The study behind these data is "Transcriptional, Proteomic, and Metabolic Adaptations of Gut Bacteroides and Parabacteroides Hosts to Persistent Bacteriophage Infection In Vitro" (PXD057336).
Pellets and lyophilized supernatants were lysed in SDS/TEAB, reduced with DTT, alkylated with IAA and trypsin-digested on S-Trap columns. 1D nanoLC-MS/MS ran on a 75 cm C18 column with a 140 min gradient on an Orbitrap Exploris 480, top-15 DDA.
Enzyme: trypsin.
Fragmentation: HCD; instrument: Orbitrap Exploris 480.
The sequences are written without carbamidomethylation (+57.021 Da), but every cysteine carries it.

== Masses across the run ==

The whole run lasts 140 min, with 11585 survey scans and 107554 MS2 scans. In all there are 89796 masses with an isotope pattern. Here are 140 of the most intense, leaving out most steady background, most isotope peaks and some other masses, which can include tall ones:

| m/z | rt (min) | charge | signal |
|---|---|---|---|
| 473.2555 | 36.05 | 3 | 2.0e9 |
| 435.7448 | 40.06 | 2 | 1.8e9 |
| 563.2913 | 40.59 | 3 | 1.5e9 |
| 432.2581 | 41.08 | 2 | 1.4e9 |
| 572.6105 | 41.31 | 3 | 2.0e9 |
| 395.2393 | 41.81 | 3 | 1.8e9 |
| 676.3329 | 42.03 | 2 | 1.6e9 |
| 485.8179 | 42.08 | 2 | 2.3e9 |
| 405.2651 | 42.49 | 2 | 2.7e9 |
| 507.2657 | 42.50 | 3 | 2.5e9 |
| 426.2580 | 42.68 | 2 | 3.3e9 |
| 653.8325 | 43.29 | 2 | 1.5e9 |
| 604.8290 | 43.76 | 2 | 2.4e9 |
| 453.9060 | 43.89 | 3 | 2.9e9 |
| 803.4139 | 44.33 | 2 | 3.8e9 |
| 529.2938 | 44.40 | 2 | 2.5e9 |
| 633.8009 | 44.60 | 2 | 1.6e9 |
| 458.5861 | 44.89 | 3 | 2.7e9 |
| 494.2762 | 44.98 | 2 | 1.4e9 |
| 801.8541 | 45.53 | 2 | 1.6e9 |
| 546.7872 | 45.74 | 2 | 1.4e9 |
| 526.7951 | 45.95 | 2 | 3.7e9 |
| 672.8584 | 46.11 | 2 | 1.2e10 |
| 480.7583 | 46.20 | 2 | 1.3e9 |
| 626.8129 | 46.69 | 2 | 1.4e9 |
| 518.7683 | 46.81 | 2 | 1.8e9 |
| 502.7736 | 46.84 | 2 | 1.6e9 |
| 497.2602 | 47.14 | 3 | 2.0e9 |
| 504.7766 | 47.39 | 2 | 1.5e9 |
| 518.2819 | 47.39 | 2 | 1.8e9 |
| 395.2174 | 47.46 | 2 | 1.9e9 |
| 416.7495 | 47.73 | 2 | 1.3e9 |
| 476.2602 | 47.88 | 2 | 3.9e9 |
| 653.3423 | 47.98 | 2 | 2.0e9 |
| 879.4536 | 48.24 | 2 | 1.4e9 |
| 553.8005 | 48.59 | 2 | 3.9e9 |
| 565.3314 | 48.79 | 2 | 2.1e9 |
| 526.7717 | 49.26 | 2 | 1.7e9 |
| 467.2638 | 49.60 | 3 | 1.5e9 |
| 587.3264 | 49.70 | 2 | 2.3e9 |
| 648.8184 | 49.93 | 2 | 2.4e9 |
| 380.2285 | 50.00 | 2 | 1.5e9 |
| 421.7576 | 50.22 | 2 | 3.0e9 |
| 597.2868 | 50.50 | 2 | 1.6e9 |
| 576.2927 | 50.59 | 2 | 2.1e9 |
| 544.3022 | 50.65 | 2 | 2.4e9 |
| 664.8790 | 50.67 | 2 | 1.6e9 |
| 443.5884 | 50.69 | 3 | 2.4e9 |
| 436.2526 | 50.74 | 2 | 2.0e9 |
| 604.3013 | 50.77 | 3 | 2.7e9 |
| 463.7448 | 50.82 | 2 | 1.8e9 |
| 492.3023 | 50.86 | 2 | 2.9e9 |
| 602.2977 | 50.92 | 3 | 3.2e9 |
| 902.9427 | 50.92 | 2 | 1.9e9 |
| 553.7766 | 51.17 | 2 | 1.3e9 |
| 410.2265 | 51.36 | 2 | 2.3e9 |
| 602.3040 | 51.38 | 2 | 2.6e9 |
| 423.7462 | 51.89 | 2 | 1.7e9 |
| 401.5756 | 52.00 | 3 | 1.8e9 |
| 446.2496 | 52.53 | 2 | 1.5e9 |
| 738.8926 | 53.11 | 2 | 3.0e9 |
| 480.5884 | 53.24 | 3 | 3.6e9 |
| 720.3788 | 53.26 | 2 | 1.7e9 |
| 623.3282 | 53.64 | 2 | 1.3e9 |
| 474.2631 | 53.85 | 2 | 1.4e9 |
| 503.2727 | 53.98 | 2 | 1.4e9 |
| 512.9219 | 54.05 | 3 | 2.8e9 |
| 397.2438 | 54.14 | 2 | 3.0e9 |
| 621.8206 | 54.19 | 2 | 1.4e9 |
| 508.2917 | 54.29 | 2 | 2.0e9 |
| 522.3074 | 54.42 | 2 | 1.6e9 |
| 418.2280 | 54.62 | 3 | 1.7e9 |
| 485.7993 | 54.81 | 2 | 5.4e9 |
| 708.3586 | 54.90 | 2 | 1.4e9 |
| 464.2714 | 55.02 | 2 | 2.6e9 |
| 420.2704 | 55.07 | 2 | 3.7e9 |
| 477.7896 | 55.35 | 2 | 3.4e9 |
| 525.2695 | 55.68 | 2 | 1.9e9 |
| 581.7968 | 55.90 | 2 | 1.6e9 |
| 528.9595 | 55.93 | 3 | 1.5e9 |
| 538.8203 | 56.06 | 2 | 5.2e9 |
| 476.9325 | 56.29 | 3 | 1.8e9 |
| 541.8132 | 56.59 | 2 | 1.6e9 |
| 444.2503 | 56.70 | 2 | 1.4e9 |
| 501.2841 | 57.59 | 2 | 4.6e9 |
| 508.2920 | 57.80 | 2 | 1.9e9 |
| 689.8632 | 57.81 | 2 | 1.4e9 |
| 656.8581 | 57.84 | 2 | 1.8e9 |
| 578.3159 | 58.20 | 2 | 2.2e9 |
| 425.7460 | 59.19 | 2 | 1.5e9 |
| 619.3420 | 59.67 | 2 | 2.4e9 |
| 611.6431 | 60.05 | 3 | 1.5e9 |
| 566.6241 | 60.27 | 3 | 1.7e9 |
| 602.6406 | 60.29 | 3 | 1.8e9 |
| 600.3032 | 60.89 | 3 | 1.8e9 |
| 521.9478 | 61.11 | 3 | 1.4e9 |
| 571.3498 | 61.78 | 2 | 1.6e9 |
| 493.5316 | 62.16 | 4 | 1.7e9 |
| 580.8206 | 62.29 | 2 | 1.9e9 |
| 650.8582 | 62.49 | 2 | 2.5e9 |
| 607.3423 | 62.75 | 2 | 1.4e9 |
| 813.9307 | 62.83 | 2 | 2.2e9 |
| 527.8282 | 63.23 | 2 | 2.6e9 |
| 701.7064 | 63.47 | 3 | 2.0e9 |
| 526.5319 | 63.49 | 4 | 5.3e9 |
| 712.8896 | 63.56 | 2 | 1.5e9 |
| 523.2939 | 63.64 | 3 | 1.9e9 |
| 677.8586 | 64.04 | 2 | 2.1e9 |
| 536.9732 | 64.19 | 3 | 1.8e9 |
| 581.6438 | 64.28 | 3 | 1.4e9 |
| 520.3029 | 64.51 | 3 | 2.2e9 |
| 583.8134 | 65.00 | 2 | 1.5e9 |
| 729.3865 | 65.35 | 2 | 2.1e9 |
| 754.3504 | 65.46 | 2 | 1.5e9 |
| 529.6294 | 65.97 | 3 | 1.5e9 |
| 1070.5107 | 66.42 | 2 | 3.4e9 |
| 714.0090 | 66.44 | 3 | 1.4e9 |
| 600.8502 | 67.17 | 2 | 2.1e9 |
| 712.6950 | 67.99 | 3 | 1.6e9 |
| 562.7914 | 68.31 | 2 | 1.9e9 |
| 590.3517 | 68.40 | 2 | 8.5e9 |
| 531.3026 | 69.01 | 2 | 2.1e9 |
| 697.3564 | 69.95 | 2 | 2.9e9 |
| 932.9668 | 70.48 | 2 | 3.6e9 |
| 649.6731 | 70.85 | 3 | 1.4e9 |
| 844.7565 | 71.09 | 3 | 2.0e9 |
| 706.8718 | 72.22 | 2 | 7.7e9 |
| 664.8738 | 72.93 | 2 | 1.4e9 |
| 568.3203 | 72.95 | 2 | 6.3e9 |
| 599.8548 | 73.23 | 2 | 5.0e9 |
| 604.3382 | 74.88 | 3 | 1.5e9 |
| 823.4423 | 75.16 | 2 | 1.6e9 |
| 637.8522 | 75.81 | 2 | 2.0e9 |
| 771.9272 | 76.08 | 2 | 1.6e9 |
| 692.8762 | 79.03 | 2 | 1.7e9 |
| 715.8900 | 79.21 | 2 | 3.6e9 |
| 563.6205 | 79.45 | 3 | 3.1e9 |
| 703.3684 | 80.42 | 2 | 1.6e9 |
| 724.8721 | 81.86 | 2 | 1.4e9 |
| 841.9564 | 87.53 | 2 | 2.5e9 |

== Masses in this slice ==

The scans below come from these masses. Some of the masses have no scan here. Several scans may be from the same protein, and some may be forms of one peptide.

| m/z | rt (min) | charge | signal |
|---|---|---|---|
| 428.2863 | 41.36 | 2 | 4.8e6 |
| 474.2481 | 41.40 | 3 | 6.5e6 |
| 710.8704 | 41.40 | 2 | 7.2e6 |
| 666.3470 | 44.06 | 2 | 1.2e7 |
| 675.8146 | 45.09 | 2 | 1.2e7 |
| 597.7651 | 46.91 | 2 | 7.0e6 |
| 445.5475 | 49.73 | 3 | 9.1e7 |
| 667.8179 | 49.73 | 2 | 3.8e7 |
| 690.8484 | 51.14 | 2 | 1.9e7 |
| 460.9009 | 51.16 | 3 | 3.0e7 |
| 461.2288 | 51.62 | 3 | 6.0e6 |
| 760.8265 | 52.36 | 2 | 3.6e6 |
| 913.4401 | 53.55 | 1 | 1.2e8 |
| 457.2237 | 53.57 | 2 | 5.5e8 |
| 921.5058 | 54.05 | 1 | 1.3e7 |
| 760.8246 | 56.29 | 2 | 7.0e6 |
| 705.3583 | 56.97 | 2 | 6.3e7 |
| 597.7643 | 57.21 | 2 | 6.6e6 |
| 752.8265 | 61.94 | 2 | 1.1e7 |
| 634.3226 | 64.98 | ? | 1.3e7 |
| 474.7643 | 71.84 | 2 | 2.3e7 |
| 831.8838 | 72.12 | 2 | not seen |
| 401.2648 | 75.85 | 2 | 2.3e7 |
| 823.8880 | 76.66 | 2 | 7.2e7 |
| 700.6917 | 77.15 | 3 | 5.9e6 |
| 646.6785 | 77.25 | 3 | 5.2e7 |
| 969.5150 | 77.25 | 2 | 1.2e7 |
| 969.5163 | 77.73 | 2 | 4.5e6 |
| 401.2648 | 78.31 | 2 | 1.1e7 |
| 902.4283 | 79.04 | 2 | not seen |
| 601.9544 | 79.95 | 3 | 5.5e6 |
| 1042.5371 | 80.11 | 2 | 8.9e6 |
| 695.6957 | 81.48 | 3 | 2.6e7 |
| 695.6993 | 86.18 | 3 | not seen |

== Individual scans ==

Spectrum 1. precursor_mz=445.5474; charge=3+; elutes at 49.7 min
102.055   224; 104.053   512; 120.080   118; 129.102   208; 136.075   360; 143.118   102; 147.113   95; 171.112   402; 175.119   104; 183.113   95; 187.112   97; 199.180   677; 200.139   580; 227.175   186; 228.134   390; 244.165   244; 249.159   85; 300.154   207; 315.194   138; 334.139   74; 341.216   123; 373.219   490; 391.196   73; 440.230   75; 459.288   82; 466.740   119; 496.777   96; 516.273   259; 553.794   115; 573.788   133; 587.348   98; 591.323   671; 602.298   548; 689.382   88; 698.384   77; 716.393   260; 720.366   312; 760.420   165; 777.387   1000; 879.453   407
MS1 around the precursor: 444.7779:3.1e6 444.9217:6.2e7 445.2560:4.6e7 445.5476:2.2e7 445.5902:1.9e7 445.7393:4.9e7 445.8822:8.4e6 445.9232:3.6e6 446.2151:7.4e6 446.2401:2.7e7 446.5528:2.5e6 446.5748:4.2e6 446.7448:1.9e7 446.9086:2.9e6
Peptide call: MGDVMGDLQGRR - 99%
Marked peaks: 104.053 -> M immonium, 175.119 -> y1, 315.194 -> y5^2+, 466.740 -> y8^2+, 516.273 -> y9^2+, 573.788 -> y10^2+, 602.298 -> y11^2+
Looks chimeric with: LLNLYEQSKPK, charge 3, m/z 444.92; its peaks: 147.113 -> y1, 227.175 -> b2, 244.165 -> y2, 341.216 -> b3, 459.288 -> y4, 587.348 -> y5, 716.393 -> y6, 879.453 -> y7

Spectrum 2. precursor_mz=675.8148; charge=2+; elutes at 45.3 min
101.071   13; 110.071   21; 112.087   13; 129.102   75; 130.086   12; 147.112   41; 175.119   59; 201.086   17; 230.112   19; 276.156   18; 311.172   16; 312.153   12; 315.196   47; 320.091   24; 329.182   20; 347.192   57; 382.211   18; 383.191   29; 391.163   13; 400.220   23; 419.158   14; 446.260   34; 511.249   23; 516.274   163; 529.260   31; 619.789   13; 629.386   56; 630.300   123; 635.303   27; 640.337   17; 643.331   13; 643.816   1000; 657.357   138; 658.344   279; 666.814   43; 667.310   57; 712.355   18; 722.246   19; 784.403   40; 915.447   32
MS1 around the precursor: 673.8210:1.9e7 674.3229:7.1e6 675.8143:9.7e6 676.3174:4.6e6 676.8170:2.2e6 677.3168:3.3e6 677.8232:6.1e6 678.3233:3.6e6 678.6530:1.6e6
Peptide call: M[Oxidation]GDVMGDLQGRR - 90%
Marked peaks: 101.071 -> Q immonium, 112.087 -> R-NH3 immonium, 175.119 -> y1, 320.091 -> b3, 391.163 -> a4, 419.158 -> b4, 516.274 -> y9^2+, 629.386 -> y5, 643.816 -> p-CH4SO^2+, 666.814 -> p-H2O^2+, 667.310 -> p-H2O^2+ iso1, 722.246 -> b7, 784.403 -> y7-NH3, 915.447 -> y8-NH3

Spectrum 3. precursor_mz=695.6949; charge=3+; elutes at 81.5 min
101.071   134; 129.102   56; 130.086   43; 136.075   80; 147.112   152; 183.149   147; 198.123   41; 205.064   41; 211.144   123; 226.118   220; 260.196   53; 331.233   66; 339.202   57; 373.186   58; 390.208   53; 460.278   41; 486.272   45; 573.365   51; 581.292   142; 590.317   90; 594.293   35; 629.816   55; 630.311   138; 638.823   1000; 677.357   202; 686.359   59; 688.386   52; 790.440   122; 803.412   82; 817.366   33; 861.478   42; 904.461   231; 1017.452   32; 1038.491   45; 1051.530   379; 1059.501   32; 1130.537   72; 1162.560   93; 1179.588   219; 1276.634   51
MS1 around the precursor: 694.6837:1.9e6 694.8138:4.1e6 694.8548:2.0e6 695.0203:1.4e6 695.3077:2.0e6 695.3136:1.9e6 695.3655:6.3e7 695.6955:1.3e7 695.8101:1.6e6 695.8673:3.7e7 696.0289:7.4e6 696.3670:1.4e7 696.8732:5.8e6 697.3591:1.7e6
Peptide call: VPLKEMSSYSTALSSLTGGR isolated at M+1 - 70%; or VPLKEM[Oxidation]ASYSTALSSLTGGR isolated at M+1 - 20%
The fragments do not clearly separate these candidates.
Marked peaks (top candidate): 136.075 -> Y immonium, 211.144 -> b4-NH3^2+, 373.186 -> y4-NH3, 390.208 -> y4, 677.357 -> y7, 790.440 -> y8, 861.478 -> y9

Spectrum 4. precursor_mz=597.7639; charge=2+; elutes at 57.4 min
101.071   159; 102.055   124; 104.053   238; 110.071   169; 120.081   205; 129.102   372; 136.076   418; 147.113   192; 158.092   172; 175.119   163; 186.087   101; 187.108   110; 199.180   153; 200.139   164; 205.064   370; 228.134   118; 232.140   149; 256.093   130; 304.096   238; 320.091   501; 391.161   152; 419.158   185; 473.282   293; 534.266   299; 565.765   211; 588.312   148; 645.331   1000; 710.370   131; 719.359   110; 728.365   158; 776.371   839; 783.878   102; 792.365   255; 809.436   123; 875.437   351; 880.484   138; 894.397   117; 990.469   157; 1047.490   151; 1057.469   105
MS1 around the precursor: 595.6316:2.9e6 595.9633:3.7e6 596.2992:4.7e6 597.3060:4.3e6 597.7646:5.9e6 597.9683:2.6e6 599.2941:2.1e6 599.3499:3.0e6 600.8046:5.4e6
Compared with scan 2, the neutral mass is about 156.10 Da lighter. Recurring here: that scan's b3, b4 and y1. Moved by the same mass: that scan's y5 to 473.282 (y4 here).
Peptide call: M[Oxidation]GDVMGDLQGR - 99%
Marked peaks: 101.071 -> Q immonium, 104.053 -> M immonium, 158.092 -> y1-NH3, 175.119 -> y1, 186.087 -> internal QG, 205.064 -> b2, 232.140 -> y2, 256.093 -> b3-CH4SO, 304.096 -> internal MGD, 320.091 -> b3, 391.161 -> a4, 419.158 -> b4, 473.282 -> y4, 565.765 -> p-CH4SO^2+, 588.312 -> y5, 645.331 -> y6, 776.371 -> y7, 875.437 -> y8, 990.469 -> y9, 1047.490 -> y10

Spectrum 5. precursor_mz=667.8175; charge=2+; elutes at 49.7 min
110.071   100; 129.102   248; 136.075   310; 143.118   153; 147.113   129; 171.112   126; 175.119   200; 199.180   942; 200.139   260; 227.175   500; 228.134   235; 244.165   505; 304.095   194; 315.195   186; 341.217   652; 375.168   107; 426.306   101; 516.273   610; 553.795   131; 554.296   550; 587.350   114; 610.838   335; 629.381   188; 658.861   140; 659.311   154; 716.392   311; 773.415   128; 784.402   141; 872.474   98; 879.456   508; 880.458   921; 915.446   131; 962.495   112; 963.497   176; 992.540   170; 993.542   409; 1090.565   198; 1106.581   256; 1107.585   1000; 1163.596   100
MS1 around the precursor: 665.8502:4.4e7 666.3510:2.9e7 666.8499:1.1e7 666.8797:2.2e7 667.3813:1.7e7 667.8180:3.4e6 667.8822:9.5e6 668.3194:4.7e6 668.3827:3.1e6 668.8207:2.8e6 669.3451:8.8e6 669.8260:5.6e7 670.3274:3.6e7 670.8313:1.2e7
Relative to scan 2, the neutral mass is about 15.99 Da lighter. The peaks in common include scan 2's y1, y5 and y9^2+. Moved by the same mass: scan 2's b3 to 304.095.
Peptide call: MGDVMGDLQGRR - 90%
Marked peaks: 175.119 -> y1, 304.095 -> b3, 516.273 -> y9^2+, 629.381 -> y5, 659.311 -> p-NH3^2+, 784.402 -> y7-NH3, 915.446 -> y8-NH3
Looks chimeric with: LLNLYEQSKPK, charge 2, m/z 666.88; its peaks: 147.113 -> y1, 227.175 -> b2, 244.165 -> y2, 341.217 -> b3, 587.350 -> y5, 716.392 -> y6, 879.456 -> y7, 992.540 -> y8, 1106.581 -> y9

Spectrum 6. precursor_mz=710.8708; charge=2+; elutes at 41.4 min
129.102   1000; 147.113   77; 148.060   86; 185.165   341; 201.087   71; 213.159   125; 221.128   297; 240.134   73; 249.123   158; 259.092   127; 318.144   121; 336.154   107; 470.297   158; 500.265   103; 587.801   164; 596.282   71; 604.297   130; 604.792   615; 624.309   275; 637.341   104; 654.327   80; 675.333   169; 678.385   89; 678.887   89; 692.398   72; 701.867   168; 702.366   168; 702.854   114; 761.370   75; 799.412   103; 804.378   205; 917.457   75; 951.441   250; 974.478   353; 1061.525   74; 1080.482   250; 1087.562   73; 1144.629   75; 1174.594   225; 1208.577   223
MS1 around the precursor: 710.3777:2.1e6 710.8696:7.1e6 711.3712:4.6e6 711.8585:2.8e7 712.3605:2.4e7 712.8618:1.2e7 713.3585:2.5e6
Peptide call: LVKEFEAKQAEE - 99%
Marked peaks: 148.060 -> y1, 185.165 -> a2, 201.087 -> internal EA, 213.159 -> b2, 259.092 -> y2-H2O, 470.297 -> b4, 596.282 -> y10-NH3^2+, 604.297 -> y5, 604.792 -> y10^2+, 637.341 -> b11^2+, 654.327 -> y11^2+, 675.333 -> y6, 701.867 -> p-H2O^2+, 702.366 -> p-H2O^2+ iso1, 804.378 -> y7, 951.441 -> y8, 1080.482 -> y9, 1144.629 -> b10, 1208.577 -> y10
Looks chimeric with: TFSIGGVHPHENK, charge 2, m/z 711.86; its peaks: 147.113 -> y1, 249.123 -> b2, 336.154 -> b3, 624.309 -> y5, 761.370 -> y6, 799.412 -> b8, 917.457 -> y8, 974.478 -> y9, 1087.562 -> y10, 1174.594 -> y11

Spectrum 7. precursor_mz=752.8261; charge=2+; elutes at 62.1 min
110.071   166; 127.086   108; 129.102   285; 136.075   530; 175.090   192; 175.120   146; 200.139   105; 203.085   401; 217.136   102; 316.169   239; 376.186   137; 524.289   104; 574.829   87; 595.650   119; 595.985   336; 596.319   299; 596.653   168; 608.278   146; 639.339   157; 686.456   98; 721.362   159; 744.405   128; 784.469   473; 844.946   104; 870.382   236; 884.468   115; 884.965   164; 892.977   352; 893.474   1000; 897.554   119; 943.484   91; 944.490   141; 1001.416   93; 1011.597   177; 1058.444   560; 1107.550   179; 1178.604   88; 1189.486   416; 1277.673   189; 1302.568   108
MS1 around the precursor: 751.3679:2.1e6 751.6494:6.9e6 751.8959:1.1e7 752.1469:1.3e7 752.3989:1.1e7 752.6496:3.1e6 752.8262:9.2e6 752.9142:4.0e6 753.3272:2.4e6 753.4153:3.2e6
Peptide call: AMIMGMSSEAGYEK - 90%
Marked peaks: 129.102 -> y1-H2O, 136.075 -> Y immonium, 175.090 -> a2, 203.085 -> b2, 316.169 -> b3, 870.382 -> y8, 1001.416 -> y9, 1058.444 -> y10, 1189.486 -> y11, 1302.568 -> y12
Looks chimeric with: GAIDHNIPLITNAR, charge 2, m/z 752.91; its peaks: 175.120 -> y1, 608.278 -> b6, 721.362 -> b7, 784.469 -> y7, 897.554 -> y8, 1011.597 -> y9

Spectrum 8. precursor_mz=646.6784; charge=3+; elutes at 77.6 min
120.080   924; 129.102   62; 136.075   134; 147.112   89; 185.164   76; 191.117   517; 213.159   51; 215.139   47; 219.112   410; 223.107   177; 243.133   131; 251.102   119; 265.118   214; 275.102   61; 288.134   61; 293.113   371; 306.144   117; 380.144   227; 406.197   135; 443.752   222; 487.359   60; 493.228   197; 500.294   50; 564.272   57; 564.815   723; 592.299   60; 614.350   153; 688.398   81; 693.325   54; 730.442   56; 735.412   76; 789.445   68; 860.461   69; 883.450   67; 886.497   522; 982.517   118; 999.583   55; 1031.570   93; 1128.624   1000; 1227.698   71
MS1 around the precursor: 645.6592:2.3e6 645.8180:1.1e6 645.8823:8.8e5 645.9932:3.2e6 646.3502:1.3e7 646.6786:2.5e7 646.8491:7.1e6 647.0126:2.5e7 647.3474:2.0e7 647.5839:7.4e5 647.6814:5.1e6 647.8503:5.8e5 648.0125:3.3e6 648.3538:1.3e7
Peptide call: FASYELVPSDVQDKLVK - 99%
Marked peaks: 120.080 -> F immonium, 129.102 -> y1-H2O, 136.075 -> Y immonium, 147.112 -> y1, 185.164 -> internal LV-CO, 191.117 -> a2, 213.159 -> internal LV, 215.139 -> internal EL-CO, 219.112 -> b2, 223.107 -> internal SY-CO, 243.133 -> internal EL, 251.102 -> internal SY, 288.134 -> b3-H2O, 306.144 -> b3, 380.144 -> internal SYE, 487.359 -> y4, 493.228 -> internal SYEL, 564.815 -> y10^2+, 614.350 -> y11^2+, 693.325 -> b6-H2O, 730.442 -> y6, 735.412 -> y13^2+, 860.461 -> y15^2+, 1031.570 -> y9, 1128.624 -> y10, 1227.698 -> y11
Looks chimeric with: EYLPTTIELGR, charge 2, m/z 646.35; its peaks: 293.113 -> b2, 406.197 -> b3, 688.398 -> y6, 789.445 -> y7, 886.497 -> y8, 999.583 -> y9

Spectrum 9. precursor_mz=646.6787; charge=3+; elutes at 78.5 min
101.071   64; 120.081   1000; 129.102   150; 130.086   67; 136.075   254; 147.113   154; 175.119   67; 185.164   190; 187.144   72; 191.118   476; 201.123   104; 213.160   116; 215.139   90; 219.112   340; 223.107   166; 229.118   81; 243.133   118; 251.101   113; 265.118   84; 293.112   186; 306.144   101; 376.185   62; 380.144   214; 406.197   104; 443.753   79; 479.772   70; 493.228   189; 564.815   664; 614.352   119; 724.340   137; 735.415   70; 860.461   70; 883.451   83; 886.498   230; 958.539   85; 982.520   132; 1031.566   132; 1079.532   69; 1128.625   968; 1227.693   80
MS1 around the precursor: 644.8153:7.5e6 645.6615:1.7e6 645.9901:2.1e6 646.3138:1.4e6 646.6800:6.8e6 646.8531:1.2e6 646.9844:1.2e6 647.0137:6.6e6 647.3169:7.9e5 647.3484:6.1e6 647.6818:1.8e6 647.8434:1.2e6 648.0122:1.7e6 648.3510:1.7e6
Same precursor as scan 8. The peaks in common include that scan's y1, y9, y10, y10^2+, y11, y11^2+, y13^2+ and y15^2+.
Peptide call: FASYELVPSDVQDKLVK - 90%
Marked peaks: 101.071 -> Q immonium, 120.081 -> F immonium, 129.102 -> y1-H2O, 130.086 -> y1-NH3, 136.075 -> Y immonium, 147.113 -> y1, 185.164 -> internal LV-CO, 191.118 -> a2, 213.160 -> internal LV, 215.139 -> internal EL-CO, 219.112 -> b2, 223.107 -> internal SY-CO, 243.133 -> internal EL, 251.101 -> internal SY, 265.118 -> internal YE-CO, 293.112 -> internal YE, 306.144 -> b3, 380.144 -> internal SYE, 406.197 -> internal YEL, 493.228 -> internal SYEL, 564.815 -> y10^2+, 614.352 -> y11^2+, 735.415 -> y13^2+, 860.461 -> y15^2+, 1031.566 -> y9, 1128.625 -> y10, 1227.693 -> y11

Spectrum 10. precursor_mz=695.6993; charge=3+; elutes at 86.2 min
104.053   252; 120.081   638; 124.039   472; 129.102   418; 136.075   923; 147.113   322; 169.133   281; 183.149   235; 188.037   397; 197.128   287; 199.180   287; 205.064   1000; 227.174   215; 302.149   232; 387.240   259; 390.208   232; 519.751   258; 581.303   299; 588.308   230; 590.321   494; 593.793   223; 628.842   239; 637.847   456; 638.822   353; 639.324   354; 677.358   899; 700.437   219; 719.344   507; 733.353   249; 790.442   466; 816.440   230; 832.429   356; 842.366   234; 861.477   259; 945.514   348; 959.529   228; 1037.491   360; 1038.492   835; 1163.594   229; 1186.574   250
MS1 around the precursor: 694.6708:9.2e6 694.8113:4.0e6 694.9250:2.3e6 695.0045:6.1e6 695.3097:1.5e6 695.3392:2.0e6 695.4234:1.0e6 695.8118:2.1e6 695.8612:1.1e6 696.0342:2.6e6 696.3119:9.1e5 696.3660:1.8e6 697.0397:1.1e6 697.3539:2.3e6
Peptide call: VPLKEMSSYSTALSSLTGGR isolated at M+1 - 70%; or VPLKEM[Oxidation]ASYSTALSSLTGGR isolated at M+1 - 20%
The fragments do not clearly separate these candidates.
Marked peaks (top candidate): 104.053 -> M immonium, 136.075 -> Y immonium, 169.133 -> a2, 197.128 -> b2, 390.208 -> y4, 590.321 -> y6, 638.822 -> b12-H2O^2+, 639.324 -> b12-H2O^2+ iso1, 677.358 -> y7, 790.442 -> y8, 861.477 -> y9

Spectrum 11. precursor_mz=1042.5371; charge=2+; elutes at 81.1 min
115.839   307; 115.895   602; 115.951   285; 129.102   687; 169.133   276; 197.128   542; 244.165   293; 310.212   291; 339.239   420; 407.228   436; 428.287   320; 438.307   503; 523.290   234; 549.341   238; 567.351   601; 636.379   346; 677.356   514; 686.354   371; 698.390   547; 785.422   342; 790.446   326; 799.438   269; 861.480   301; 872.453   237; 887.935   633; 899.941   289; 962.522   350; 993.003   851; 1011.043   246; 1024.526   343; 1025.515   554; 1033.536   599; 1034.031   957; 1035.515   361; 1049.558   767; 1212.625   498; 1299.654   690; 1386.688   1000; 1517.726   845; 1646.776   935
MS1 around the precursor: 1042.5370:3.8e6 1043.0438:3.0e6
Peptide call: VPLKEMSSYSTALSSLTGGR - 99%
Marked peaks: 169.133 -> a2, 197.128 -> b2, 310.212 -> b3, 339.239 -> internal PLK, 438.307 -> b4, 549.341 -> b5-H2O, 567.351 -> b5, 677.356 -> y7, 686.354 -> internal PLKEMS, 698.390 -> b6, 785.422 -> b7, 790.446 -> y8, 861.480 -> y9, 872.453 -> b8, 887.935 -> y17^2+, 962.522 -> y10, 993.003 -> y19^2+, 1033.536 -> p-H2O^2+, 1034.031 -> p-NH3^2+, 1035.515 -> b9, 1049.558 -> y11, 1212.625 -> y12, 1299.654 -> y13, 1386.688 -> y14, 1517.726 -> y15, 1646.776 -> y16

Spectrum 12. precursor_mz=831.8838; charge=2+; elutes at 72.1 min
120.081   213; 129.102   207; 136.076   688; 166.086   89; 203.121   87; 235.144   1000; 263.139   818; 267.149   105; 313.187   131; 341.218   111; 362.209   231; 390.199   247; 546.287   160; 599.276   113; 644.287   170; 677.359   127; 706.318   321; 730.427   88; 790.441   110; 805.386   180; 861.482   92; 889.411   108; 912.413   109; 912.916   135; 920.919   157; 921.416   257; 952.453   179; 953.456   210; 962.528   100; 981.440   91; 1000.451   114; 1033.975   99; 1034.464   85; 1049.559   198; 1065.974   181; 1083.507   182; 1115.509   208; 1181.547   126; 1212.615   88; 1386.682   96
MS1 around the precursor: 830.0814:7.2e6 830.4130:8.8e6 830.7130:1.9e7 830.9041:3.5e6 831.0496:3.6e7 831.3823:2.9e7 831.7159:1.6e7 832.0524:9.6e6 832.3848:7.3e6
Compared with scan 11, this peptide measures about 421.31 Da lighter. Shared peaks include that scan's y7, y8, y9, y10, y11, y12 and y14.
Peptide call: EM[Oxidation]SSYSTALSSLTGGR - 90%
Marked peaks: 136.076 -> Y immonium, 677.359 -> y7, 790.441 -> y8, 861.482 -> y9, 962.528 -> y10, 1049.559 -> y11, 1212.615 -> y12, 1386.682 -> y14
Looks chimeric with: YVVMSAPSKDDTPM[Oxidation]FVCGVNEK, charge 3, m/z 830.72; its peaks: 263.139 -> b2, 362.209 -> b3, 390.199 -> y3, 546.287 -> y5, 706.318 -> y6, 805.386 -> y7, 952.453 -> y8

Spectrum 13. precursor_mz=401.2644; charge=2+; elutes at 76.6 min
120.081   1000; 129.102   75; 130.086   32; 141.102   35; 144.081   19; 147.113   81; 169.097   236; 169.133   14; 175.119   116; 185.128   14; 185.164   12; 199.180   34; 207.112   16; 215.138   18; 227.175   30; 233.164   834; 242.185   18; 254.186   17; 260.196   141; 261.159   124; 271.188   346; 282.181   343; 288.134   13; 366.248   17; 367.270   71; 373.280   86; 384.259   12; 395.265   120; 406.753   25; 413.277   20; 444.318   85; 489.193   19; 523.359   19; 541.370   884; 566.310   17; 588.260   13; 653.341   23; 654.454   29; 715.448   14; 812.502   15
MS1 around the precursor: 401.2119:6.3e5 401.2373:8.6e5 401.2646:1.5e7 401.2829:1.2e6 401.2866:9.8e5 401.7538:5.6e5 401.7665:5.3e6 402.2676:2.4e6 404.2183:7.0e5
Peptide call: FLPAILK - 95%
Marked peaks: 120.081 -> F immonium, 129.102 -> y1-H2O, 130.086 -> y1-NH3, 141.102 -> internal PA-CO, 147.113 -> y1, 169.097 -> internal PA, 185.128 -> internal AI, 199.180 -> internal IL-CO, 227.175 -> internal IL, 233.164 -> a2, 242.185 -> y2-H2O, 260.196 -> y2, 261.159 -> b2, 271.188 -> y5^2+, 282.181 -> internal LPA, 373.280 -> y3, 395.265 -> internal LPAI, 444.318 -> y4, 541.370 -> y5, 654.454 -> y6

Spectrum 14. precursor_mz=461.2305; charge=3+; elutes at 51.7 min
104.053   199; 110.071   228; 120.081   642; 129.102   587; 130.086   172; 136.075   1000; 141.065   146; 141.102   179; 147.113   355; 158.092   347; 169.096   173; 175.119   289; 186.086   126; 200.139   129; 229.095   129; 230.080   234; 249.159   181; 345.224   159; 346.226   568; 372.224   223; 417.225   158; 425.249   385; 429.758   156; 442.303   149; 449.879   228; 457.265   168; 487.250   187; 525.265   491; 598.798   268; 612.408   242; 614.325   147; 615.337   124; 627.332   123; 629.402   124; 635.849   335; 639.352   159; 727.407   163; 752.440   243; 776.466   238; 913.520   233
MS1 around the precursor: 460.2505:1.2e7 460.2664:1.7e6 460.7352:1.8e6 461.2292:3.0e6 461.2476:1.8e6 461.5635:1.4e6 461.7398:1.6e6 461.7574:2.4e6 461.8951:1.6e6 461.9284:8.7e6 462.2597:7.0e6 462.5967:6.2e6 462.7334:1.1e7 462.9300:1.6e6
Peptide call: NAFSEAFKN[Deamidated]AGPK - 99%
Marked peaks: 120.081 -> F immonium, 129.102 -> y1-H2O, 130.086 -> y1-NH3, 147.113 -> y1, 158.092 -> a2, 186.086 -> b2, 372.224 -> y4, 417.225 -> y8^2+, 487.250 -> y5, 525.265 -> y10^2+, 598.798 -> y11^2+, 615.337 -> y6

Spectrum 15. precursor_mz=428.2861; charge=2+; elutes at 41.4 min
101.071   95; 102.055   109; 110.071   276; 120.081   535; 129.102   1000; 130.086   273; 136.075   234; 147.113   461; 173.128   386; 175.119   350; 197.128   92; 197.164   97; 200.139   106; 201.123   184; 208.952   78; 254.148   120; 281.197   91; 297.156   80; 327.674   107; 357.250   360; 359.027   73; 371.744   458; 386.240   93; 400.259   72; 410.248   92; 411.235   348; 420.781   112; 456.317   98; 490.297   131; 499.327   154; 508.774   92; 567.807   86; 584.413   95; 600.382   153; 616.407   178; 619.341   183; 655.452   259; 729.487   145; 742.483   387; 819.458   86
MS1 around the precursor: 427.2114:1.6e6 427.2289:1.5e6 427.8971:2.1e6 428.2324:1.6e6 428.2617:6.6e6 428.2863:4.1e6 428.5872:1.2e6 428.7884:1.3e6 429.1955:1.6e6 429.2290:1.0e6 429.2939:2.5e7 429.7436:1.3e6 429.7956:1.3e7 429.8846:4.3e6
Peptide call: LSAKVPLK - 99%
Marked peaks: 129.102 -> y1-H2O, 130.086 -> y1-NH3, 147.113 -> y1, 173.128 -> a2, 201.123 -> b2, 254.148 -> b3-H2O, 357.250 -> y3, 371.744 -> y7^2+, 386.240 -> internal SAKV, 400.259 -> b4, 456.317 -> y4, 499.327 -> b5, 584.413 -> y5, 655.452 -> y6, 742.483 -> y7

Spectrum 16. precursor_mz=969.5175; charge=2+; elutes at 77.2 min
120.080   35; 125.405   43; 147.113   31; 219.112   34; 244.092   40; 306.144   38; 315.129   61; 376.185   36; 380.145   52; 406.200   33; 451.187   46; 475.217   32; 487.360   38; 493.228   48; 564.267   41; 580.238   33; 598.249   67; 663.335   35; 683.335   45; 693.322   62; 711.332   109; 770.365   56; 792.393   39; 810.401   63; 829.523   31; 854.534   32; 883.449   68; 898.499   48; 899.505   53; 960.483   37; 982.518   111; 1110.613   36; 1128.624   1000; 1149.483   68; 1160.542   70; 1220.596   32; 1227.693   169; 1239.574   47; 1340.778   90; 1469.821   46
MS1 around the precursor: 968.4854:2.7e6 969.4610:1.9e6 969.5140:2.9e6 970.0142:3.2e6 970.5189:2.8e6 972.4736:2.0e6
Same neutral mass as scan 9, in a different charge state. The peaks in common include scan 9's b2, b3, y1, y10 and y11.
Peptide call: FASYELVPSDVQDKLVK - 99%
Marked peaks: 120.080 -> F immonium, 147.113 -> y1, 219.112 -> b2, 244.092 -> internal QD, 306.144 -> b3, 380.145 -> internal SYE, 487.360 -> y4, 493.228 -> internal SYEL, 580.238 -> b5-H2O, 598.249 -> b5, 683.335 -> a6, 693.322 -> b6-H2O, 711.332 -> b6, 792.393 -> b7-H2O, 810.401 -> b7, 1110.613 -> y10-H2O, 1128.624 -> y10, 1227.693 -> y11, 1340.778 -> y12, 1469.821 -> y13

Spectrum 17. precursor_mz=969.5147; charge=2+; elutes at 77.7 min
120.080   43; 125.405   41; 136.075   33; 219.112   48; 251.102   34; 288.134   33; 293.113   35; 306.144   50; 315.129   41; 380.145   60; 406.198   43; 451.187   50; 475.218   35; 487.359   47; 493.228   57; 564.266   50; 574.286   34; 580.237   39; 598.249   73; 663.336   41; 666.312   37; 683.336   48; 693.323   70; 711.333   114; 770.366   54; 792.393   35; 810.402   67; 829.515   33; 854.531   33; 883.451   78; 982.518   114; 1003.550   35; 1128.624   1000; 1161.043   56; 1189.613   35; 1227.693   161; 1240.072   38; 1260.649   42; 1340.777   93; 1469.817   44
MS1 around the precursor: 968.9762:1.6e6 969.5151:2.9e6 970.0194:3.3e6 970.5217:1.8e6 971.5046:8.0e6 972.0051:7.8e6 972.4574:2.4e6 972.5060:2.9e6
The same neutral mass as scan 9, in a different charge state. The peaks in common include that scan's b2, b3, y10 and y11.
Peptide call: FASYELVPSDVQDKLVK - 99%
Marked peaks: 120.080 -> F immonium, 136.075 -> Y immonium, 219.112 -> b2, 251.102 -> internal SY, 288.134 -> b3-H2O, 293.113 -> internal YE, 306.144 -> b3, 380.145 -> internal SYE, 406.198 -> internal YEL, 487.359 -> y4, 493.228 -> internal SYEL, 580.237 -> b5-H2O, 598.249 -> b5, 683.336 -> a6, 693.323 -> b6-H2O, 711.333 -> b6, 792.393 -> b7-H2O, 810.402 -> b7, 829.515 -> y7, 1128.624 -> y10, 1227.693 -> y11, 1340.777 -> y12, 1469.817 -> y13

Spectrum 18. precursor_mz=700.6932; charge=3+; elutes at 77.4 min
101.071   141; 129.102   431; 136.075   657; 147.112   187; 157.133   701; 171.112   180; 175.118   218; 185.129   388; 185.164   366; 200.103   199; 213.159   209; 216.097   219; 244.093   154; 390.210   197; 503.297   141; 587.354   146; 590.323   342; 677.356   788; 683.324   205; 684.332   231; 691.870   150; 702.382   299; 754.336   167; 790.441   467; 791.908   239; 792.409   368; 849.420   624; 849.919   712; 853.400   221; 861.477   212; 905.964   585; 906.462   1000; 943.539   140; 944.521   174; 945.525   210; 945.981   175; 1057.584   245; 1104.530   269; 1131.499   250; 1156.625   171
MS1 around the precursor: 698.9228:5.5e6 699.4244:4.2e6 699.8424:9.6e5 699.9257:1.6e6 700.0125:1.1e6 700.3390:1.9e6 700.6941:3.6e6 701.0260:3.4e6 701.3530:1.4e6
Against scan 11, the neutral mass is about 16.00 Da heavier. Shared peaks include that scan's y7, y8 and y9.
Peptide call: VPLKEM[Oxidation]SSYSTALSSLTGGR - 90%
Marked peaks: 136.075 -> Y immonium, 175.118 -> y1, 216.097 -> internal TGG, 390.210 -> y4, 503.297 -> y5, 590.323 -> y6, 677.356 -> y7, 790.441 -> y8, 861.477 -> y9, 906.462 -> b17^2+, 944.521 -> y10-H2O

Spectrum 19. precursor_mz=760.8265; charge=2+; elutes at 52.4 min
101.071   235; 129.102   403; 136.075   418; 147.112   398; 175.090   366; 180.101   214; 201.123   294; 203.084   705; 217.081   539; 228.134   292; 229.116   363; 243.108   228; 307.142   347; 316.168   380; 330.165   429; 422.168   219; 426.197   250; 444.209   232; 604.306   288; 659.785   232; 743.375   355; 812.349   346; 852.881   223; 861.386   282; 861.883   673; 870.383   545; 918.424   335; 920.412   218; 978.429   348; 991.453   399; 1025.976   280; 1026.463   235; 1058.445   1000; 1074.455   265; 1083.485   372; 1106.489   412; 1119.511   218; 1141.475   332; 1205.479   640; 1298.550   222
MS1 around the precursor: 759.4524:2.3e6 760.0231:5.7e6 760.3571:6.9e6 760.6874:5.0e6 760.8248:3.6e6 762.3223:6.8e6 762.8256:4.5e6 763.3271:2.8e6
Against scan 7, this peptide measures about 16.00 Da heavier. The peaks in common include that scan's b2, b3, y8 and y10. Moved by the same mass: that scan's y11 to 1205.479.
Peptide call: AMIM[Oxidation]GMSSEAGYEK - 85%; or AMIMGM[Oxidation]SSEAGYEK - 5%
Too few site-determining ions to place the modification firmly.
Marked peaks (top candidate): 129.102 -> y1-H2O, 136.075 -> Y immonium, 147.112 -> y1, 175.090 -> a2, 203.084 -> b2, 316.168 -> b3, 659.785 -> y12^2+, 870.383 -> y8, 1058.445 -> y10, 1141.475 -> y11-CH4SO, 1205.479 -> y11

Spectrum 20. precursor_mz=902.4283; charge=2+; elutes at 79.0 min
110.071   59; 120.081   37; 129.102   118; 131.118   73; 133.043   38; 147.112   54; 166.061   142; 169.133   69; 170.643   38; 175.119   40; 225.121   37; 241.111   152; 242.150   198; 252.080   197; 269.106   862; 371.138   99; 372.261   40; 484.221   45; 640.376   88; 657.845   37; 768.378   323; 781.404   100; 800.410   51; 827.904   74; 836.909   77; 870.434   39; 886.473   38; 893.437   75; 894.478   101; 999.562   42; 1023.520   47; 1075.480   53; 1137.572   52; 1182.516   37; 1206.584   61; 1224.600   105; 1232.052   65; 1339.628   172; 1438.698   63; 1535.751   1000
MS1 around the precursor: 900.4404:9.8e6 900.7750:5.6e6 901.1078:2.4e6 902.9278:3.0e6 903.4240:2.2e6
Peptide call: MHPVDSNEISFMLAGR - 99%
Marked peaks: 110.071 -> H immonium, 120.081 -> F immonium, 175.119 -> y1, 241.111 -> a2, 242.150 -> internal LAG, 269.106 -> b2, 768.378 -> y14^2+, 781.404 -> y7, 827.904 -> y15-H2O^2+, 836.909 -> y15^2+, 894.478 -> y8, 1023.520 -> y9, 1137.572 -> y10, 1206.584 -> y11-H2O, 1224.600 -> y11, 1339.628 -> y12, 1438.698 -> y13, 1535.751 -> y14

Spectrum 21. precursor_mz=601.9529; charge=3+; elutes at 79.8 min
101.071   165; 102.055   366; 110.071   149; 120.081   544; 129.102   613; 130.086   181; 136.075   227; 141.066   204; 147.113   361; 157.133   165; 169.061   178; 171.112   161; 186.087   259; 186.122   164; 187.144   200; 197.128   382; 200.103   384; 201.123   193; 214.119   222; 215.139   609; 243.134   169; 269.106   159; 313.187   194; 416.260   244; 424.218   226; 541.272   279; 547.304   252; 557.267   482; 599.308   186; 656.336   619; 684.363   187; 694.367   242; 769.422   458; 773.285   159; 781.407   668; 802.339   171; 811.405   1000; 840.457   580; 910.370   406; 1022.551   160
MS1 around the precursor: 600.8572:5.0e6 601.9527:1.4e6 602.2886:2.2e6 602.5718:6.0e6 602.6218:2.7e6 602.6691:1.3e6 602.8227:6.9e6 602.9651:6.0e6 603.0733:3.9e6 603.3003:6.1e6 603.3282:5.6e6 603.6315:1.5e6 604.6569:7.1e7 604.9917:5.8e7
Peptide call: MHPVDSNEISFMLAGR - 90%
Marked peaks: 102.055 -> E immonium, 110.071 -> H immonium, 120.081 -> F immonium, 269.106 -> b2, 416.260 -> y4, 547.304 -> y5, 694.367 -> y6, 781.407 -> y7, 910.370 -> b8
Looks chimeric with: ELAQILKEDPTTDIAIVGHTDK, charge 4, m/z 602.57; its peaks: 147.113 -> y1, 243.134 -> b2, 557.267 -> y5, 656.336 -> y6, 769.422 -> y7, 840.457 -> y8

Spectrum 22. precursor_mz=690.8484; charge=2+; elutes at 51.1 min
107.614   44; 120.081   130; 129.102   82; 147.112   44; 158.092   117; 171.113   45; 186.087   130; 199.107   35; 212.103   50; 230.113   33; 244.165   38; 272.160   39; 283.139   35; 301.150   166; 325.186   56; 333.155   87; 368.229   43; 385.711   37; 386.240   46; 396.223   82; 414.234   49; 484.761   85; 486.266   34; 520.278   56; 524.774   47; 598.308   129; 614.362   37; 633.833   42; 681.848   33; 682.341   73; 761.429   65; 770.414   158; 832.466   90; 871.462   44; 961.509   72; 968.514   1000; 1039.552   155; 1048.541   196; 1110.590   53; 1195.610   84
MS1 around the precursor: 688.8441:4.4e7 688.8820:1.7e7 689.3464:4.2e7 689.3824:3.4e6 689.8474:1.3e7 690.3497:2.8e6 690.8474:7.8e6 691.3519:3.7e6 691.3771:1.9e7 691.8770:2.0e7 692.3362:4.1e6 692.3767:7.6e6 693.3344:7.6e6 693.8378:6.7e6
Relative to scan 14, this peptide measures about 0.99 Da lighter. The peaks in common include scan 14's b2 and y1. Moved by the same mass, divided by the ion's charge: scan 14's y5 to 486.266, y6 to 614.362, y10^2+ to 524.774, y11^2+ to 598.308.
Peptide call: NAFSEAFKNAGPK - 99%
Marked peaks: 120.081 -> F immonium, 129.102 -> y1-H2O, 147.112 -> y1, 158.092 -> a2, 186.087 -> b2, 244.165 -> y2, 333.155 -> b3, 486.266 -> y5, 524.774 -> y10^2+, 598.308 -> y11^2+, 614.362 -> y6, 681.848 -> p-H2O^2+, 682.341 -> p-NH3^2+, 761.429 -> y7, 832.466 -> y8, 961.509 -> y9, 1048.541 -> y10, 1195.610 -> y11
Looks chimeric with: IGTAAPTPEQLQR, charge 2, m/z 691.37; its peaks: 171.113 -> b2, 272.160 -> b3, 414.234 -> b5, 770.414 -> y6, 871.462 -> y7, 968.514 -> y8, 1039.552 -> y9, 1110.590 -> y10

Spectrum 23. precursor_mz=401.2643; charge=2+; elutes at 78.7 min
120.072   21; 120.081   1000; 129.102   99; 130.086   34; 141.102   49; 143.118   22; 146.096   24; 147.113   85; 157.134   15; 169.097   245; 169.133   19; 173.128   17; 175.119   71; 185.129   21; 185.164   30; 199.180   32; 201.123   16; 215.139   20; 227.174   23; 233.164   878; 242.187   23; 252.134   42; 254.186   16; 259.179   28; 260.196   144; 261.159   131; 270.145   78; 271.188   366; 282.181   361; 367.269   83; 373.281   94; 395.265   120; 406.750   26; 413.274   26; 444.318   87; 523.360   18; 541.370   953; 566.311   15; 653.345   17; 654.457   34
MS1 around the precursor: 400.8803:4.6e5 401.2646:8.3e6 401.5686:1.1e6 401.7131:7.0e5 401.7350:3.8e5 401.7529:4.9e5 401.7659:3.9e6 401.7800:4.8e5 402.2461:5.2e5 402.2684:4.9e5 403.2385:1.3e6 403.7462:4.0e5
Same precursor as scan 13, but 2 min later. The peaks in common include scan 13's b2, y1, y2, y3, y4, y5, y5^2+ and y6.
Peptide call: FLPAILK - 95%
Marked peaks: 120.081 -> F immonium, 129.102 -> y1-H2O, 130.086 -> y1-NH3, 141.102 -> internal PA-CO, 147.113 -> y1, 157.134 -> internal AI-CO, 169.097 -> internal PA, 185.129 -> internal AI, 199.180 -> internal IL-CO, 227.174 -> internal IL, 233.164 -> a2, 242.187 -> y2-H2O, 260.196 -> y2, 261.159 -> b2, 271.188 -> y5^2+, 282.181 -> internal LPA, 373.281 -> y3, 395.265 -> internal LPAI, 444.318 -> y4, 541.370 -> y5, 654.457 -> y6

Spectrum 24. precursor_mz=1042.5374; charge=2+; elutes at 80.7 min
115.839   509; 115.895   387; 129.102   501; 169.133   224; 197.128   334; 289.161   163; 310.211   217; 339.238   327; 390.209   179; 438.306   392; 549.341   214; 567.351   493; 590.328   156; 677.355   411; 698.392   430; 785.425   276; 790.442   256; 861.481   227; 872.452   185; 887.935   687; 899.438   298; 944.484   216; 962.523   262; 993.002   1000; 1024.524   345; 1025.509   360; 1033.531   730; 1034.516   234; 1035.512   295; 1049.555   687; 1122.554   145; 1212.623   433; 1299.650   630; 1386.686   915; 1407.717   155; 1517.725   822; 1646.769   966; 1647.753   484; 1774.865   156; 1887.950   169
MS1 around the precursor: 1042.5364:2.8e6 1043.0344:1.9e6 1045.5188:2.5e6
Same precursor as scan 11 and at about the same time. The peaks in common include that scan's y11, y12, y13, y14, y15, y16, y17^2+ and y19^2+.
Peptide call: VPLKEMSSYSTALSSLTGGR - 99%
Marked peaks: 169.133 -> a2, 197.128 -> b2, 289.161 -> y3, 310.211 -> b3, 339.238 -> internal PLK, 390.209 -> y4, 438.306 -> b4, 549.341 -> b5-H2O, 567.351 -> b5, 590.328 -> y6, 677.355 -> y7, 698.392 -> b6, 785.425 -> b7, 790.442 -> y8, 861.481 -> y9, 872.452 -> b8, 887.935 -> y17^2+, 944.484 -> y18^2+, 962.523 -> y10, 993.002 -> y19^2+, 1033.531 -> p-H2O^2+, 1035.512 -> b9, 1049.555 -> y11, 1122.554 -> b10, 1212.623 -> y12, 1299.650 -> y13, 1386.686 -> y14, 1407.717 -> b13, 1517.725 -> y15, 1646.769 -> y16, 1774.865 -> y17, 1887.950 -> y18

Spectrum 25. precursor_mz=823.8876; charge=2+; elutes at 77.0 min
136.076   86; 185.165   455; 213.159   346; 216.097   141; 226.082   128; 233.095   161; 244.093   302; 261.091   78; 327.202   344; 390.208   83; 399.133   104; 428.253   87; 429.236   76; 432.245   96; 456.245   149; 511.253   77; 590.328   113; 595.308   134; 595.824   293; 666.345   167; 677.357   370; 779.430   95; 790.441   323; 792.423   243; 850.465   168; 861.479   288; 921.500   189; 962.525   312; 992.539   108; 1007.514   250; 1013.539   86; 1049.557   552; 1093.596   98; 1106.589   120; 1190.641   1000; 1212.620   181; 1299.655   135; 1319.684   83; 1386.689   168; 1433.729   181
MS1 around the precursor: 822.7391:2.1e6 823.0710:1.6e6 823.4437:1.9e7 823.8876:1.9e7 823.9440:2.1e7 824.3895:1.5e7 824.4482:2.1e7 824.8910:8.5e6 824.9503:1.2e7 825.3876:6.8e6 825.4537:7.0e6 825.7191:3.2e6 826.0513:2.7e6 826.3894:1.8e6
Against scan 12, this peptide measures about 15.99 Da lighter. The peaks in common include that scan's y7, y8, y9, y10, y11, y12 and y14.
Peptide call: EMSSYSTALSSLTGGR - 99%
Marked peaks: 136.076 -> Y immonium, 216.097 -> internal TGG, 233.095 -> a2, 261.091 -> b2, 390.208 -> y4, 590.328 -> y6, 677.357 -> y7, 790.441 -> y8, 861.479 -> y9, 962.525 -> y10, 1049.557 -> y11, 1212.620 -> y12, 1299.655 -> y13, 1386.689 -> y14
Looks chimeric with: IVNEPTAAALAYGLDK, charge 2, m/z 823.44; its peaks: 213.159 -> b2, 327.202 -> b3, 432.245 -> y4, 456.245 -> b4, 595.308 -> y5, 666.345 -> y6, 779.430 -> y7, 850.465 -> y8, 921.500 -> y9, 992.539 -> y10, 1190.641 -> y12, 1319.684 -> y13, 1433.729 -> y14

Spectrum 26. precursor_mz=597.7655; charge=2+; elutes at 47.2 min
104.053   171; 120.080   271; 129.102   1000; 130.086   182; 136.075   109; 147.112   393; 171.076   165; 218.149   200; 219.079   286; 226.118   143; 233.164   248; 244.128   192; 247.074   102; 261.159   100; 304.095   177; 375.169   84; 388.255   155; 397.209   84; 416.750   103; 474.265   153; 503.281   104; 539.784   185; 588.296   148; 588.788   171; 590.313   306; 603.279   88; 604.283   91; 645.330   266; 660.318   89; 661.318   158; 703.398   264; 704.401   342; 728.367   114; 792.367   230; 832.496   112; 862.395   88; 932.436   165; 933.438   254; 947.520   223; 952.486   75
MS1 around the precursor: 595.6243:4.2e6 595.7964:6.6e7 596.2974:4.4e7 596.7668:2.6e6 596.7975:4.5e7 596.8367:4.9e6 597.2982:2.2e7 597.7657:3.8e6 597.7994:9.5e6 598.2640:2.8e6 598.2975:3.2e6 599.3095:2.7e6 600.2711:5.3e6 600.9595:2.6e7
Peptide call: MGDVM[Oxidation]GDLQGR - 90%
Marked peaks: 104.053 -> M immonium, 304.095 -> b3, 645.330 -> y6, 728.367 -> y7-CH4SO, 792.367 -> y7

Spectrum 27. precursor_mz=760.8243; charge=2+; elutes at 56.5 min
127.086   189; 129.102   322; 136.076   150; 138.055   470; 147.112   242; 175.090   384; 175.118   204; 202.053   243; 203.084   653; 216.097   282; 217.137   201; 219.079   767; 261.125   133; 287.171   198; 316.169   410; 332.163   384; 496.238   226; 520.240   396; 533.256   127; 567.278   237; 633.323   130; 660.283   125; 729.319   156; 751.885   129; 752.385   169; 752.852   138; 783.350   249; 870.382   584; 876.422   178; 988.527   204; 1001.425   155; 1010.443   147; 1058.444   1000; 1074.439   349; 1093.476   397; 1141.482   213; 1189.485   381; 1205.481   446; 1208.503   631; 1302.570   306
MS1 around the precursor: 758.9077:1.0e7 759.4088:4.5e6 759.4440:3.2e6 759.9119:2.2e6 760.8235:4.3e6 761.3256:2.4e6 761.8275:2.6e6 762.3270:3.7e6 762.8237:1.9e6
The same precursor as scan 19, but 4 min later. A modification may sit on another residue here, which would move the fragments between the two sites. Recurring here: that scan's y1, y8 and y10.
Peptide call: AM[Oxidation]IMGMSSEAGYEK - 99%
Marked peaks: 129.102 -> y1-H2O, 136.076 -> Y immonium, 147.112 -> y1, 219.079 -> b2, 332.163 -> b3, 496.238 -> y4, 567.278 -> y5, 783.350 -> y7, 870.382 -> y8, 1001.425 -> y9, 1058.444 -> y10, 1189.485 -> y11, 1302.570 -> y12

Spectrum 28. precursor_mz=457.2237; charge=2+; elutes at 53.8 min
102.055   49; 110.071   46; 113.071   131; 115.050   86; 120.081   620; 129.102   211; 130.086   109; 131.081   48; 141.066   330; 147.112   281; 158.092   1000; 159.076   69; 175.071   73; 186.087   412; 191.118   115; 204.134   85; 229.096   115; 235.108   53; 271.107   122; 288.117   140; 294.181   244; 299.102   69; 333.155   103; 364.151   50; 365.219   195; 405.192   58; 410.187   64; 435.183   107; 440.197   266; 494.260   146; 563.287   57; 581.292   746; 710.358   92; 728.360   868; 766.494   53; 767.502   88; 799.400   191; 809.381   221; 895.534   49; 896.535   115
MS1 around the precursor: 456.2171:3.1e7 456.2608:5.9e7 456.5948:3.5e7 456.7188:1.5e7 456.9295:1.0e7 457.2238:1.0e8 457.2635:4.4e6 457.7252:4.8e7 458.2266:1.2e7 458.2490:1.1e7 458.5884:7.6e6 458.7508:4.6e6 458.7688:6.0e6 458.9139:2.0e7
Against scan 22, the neutral mass is about 467.25 Da lighter. Shared peaks include scan 22's b2, b3 and y1. Shifted by that mass: scan 22's y7 to 294.181 (y2 here), y8 to 365.219 (y3 here), y9 to 494.260 (y4 here), y10 to 581.292 (y5 here), y11 to 728.360 (y6 here).
Peptide call: NAFSEAFK - 99%
Marked peaks: 102.055 -> E immonium, 120.081 -> F immonium, 129.102 -> y1-H2O, 130.086 -> y1-NH3, 147.112 -> y1, 158.092 -> a2, 186.087 -> b2, 235.108 -> internal FS, 288.117 -> internal SEA, 294.181 -> y2, 333.155 -> b3, 364.151 -> internal FSE, 365.219 -> y3, 435.183 -> internal AFSE, 494.260 -> y4, 563.287 -> y5-H2O, 581.292 -> y5, 728.360 -> y6, 799.400 -> y7

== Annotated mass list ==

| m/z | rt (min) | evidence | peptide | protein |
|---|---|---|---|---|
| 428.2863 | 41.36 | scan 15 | LSAKVPLK | Elongation factor G (A0A3E4KYX4) |
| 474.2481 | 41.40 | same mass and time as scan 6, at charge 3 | LVKEFEAKQAEE | Elongation factor G (A0A3E4KYX4) |
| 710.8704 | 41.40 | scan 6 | LVKEFEAKQAEE | Elongation factor G (A0A3E4KYX4) |
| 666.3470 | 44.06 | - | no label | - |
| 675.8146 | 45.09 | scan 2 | M[Oxidation]GDVMGDLQGRR | Elongation factor G (A0A3E4KYX4) |
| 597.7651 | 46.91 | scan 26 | MGDVM[Oxidation]GDLQGR | Elongation factor G (A0A3E4KYX4) |
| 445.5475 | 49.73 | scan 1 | MGDVMGDLQGRR | Elongation factor G (A0A3E4KYX4) |
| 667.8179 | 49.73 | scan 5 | MGDVMGDLQGRR | Elongation factor G (A0A3E4KYX4) |
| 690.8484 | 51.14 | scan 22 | NAFSEAFKNAGPK | Elongation factor G (A0A3E4KYX4) |
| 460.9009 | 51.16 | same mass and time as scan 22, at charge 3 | NAFSEAFKNAGPK | Elongation factor G (A0A3E4KYX4) |
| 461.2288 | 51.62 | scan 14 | NAFSEAFKN[Deamidated]AGPK | Elongation factor G (A0A3E4KYX4) |
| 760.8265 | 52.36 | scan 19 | AMIM[Oxidation]GMSSEAGYEK (site uncertain) | Elongation factor G (A0A3E4KYX4) |
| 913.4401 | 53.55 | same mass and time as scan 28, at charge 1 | NAFSEAFK | Elongation factor G (A0A3E4KYX4) |
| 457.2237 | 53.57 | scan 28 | NAFSEAFK | Elongation factor G (A0A3E4KYX4) |
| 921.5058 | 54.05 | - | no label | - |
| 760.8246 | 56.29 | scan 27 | AM[Oxidation]IMGMSSEAGYEK | Elongation factor G (A0A3E4KYX4) |
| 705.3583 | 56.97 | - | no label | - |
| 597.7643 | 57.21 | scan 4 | M[Oxidation]GDVMGDLQGR | Elongation factor G (A0A3E4KYX4) |
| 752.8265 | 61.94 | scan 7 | AMIMGMSSEAGYEK | Elongation factor G (A0A3E4KYX4) |
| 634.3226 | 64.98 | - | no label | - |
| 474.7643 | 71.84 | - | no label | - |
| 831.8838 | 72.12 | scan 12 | EM[Oxidation]SSYSTALSSLTGGR | Elongation factor G (A0A3E4KYX4) |
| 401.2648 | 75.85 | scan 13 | FLPAILK | Elongation factor G (A0A3E4KYX4) |
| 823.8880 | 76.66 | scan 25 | EMSSYSTALSSLTGGR | Elongation factor G (A0A3E4KYX4) |
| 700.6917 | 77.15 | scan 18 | VPLKEM[Oxidation]SSYSTALSSLTGGR | Elongation factor G (A0A3E4KYX4) |
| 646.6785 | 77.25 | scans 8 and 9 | FASYELVPSDVQDKLVK | Elongation factor G (A0A3E4KYX4) |
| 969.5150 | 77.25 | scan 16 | FASYELVPSDVQDKLVK | Elongation factor G (A0A3E4KYX4) |
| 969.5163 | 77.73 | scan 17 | FASYELVPSDVQDKLVK | Elongation factor G (A0A3E4KYX4) |
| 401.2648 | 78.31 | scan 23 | FLPAILK | Elongation factor G (A0A3E4KYX4) |
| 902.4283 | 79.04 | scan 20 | MHPVDSNEISFMLAGR | Elongation factor G (A0A3E4KYX4) |
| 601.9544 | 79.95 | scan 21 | MHPVDSNEISFMLAGR | Elongation factor G (A0A3E4KYX4) |
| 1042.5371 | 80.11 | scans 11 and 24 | VPLKEMSSYSTALSSLTGGR | Elongation factor G (A0A3E4KYX4) |
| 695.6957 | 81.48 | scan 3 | VPLKEMSSYSTALSSLTGGR isolated at M+1 (uncertain) | Elongation factor G (A0A3E4KYX4), if the peptide is right |
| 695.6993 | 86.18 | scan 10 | VPLKEMSSYSTALSSLTGGR isolated at M+1 (uncertain) | Elongation factor G (A0A3E4KYX4), if the peptide is right |

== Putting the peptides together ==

- Scans 1, 2, 4, 5, 6, 7, 8, 9, 11, 12, 13, 14, 15, 16, 17, 18, 19, 20, 21, 22, 23, 24, 25, 26, 27 and 28: 12 peptides of Elongation factor G (DWX27_15790, A0A3E4KYX4, Bacteroides intestinalis). These scans cover residues 558-564, 592-620, 637-686 and 693-718 of its 718 residues. Scans 3 and 10 may belong here too.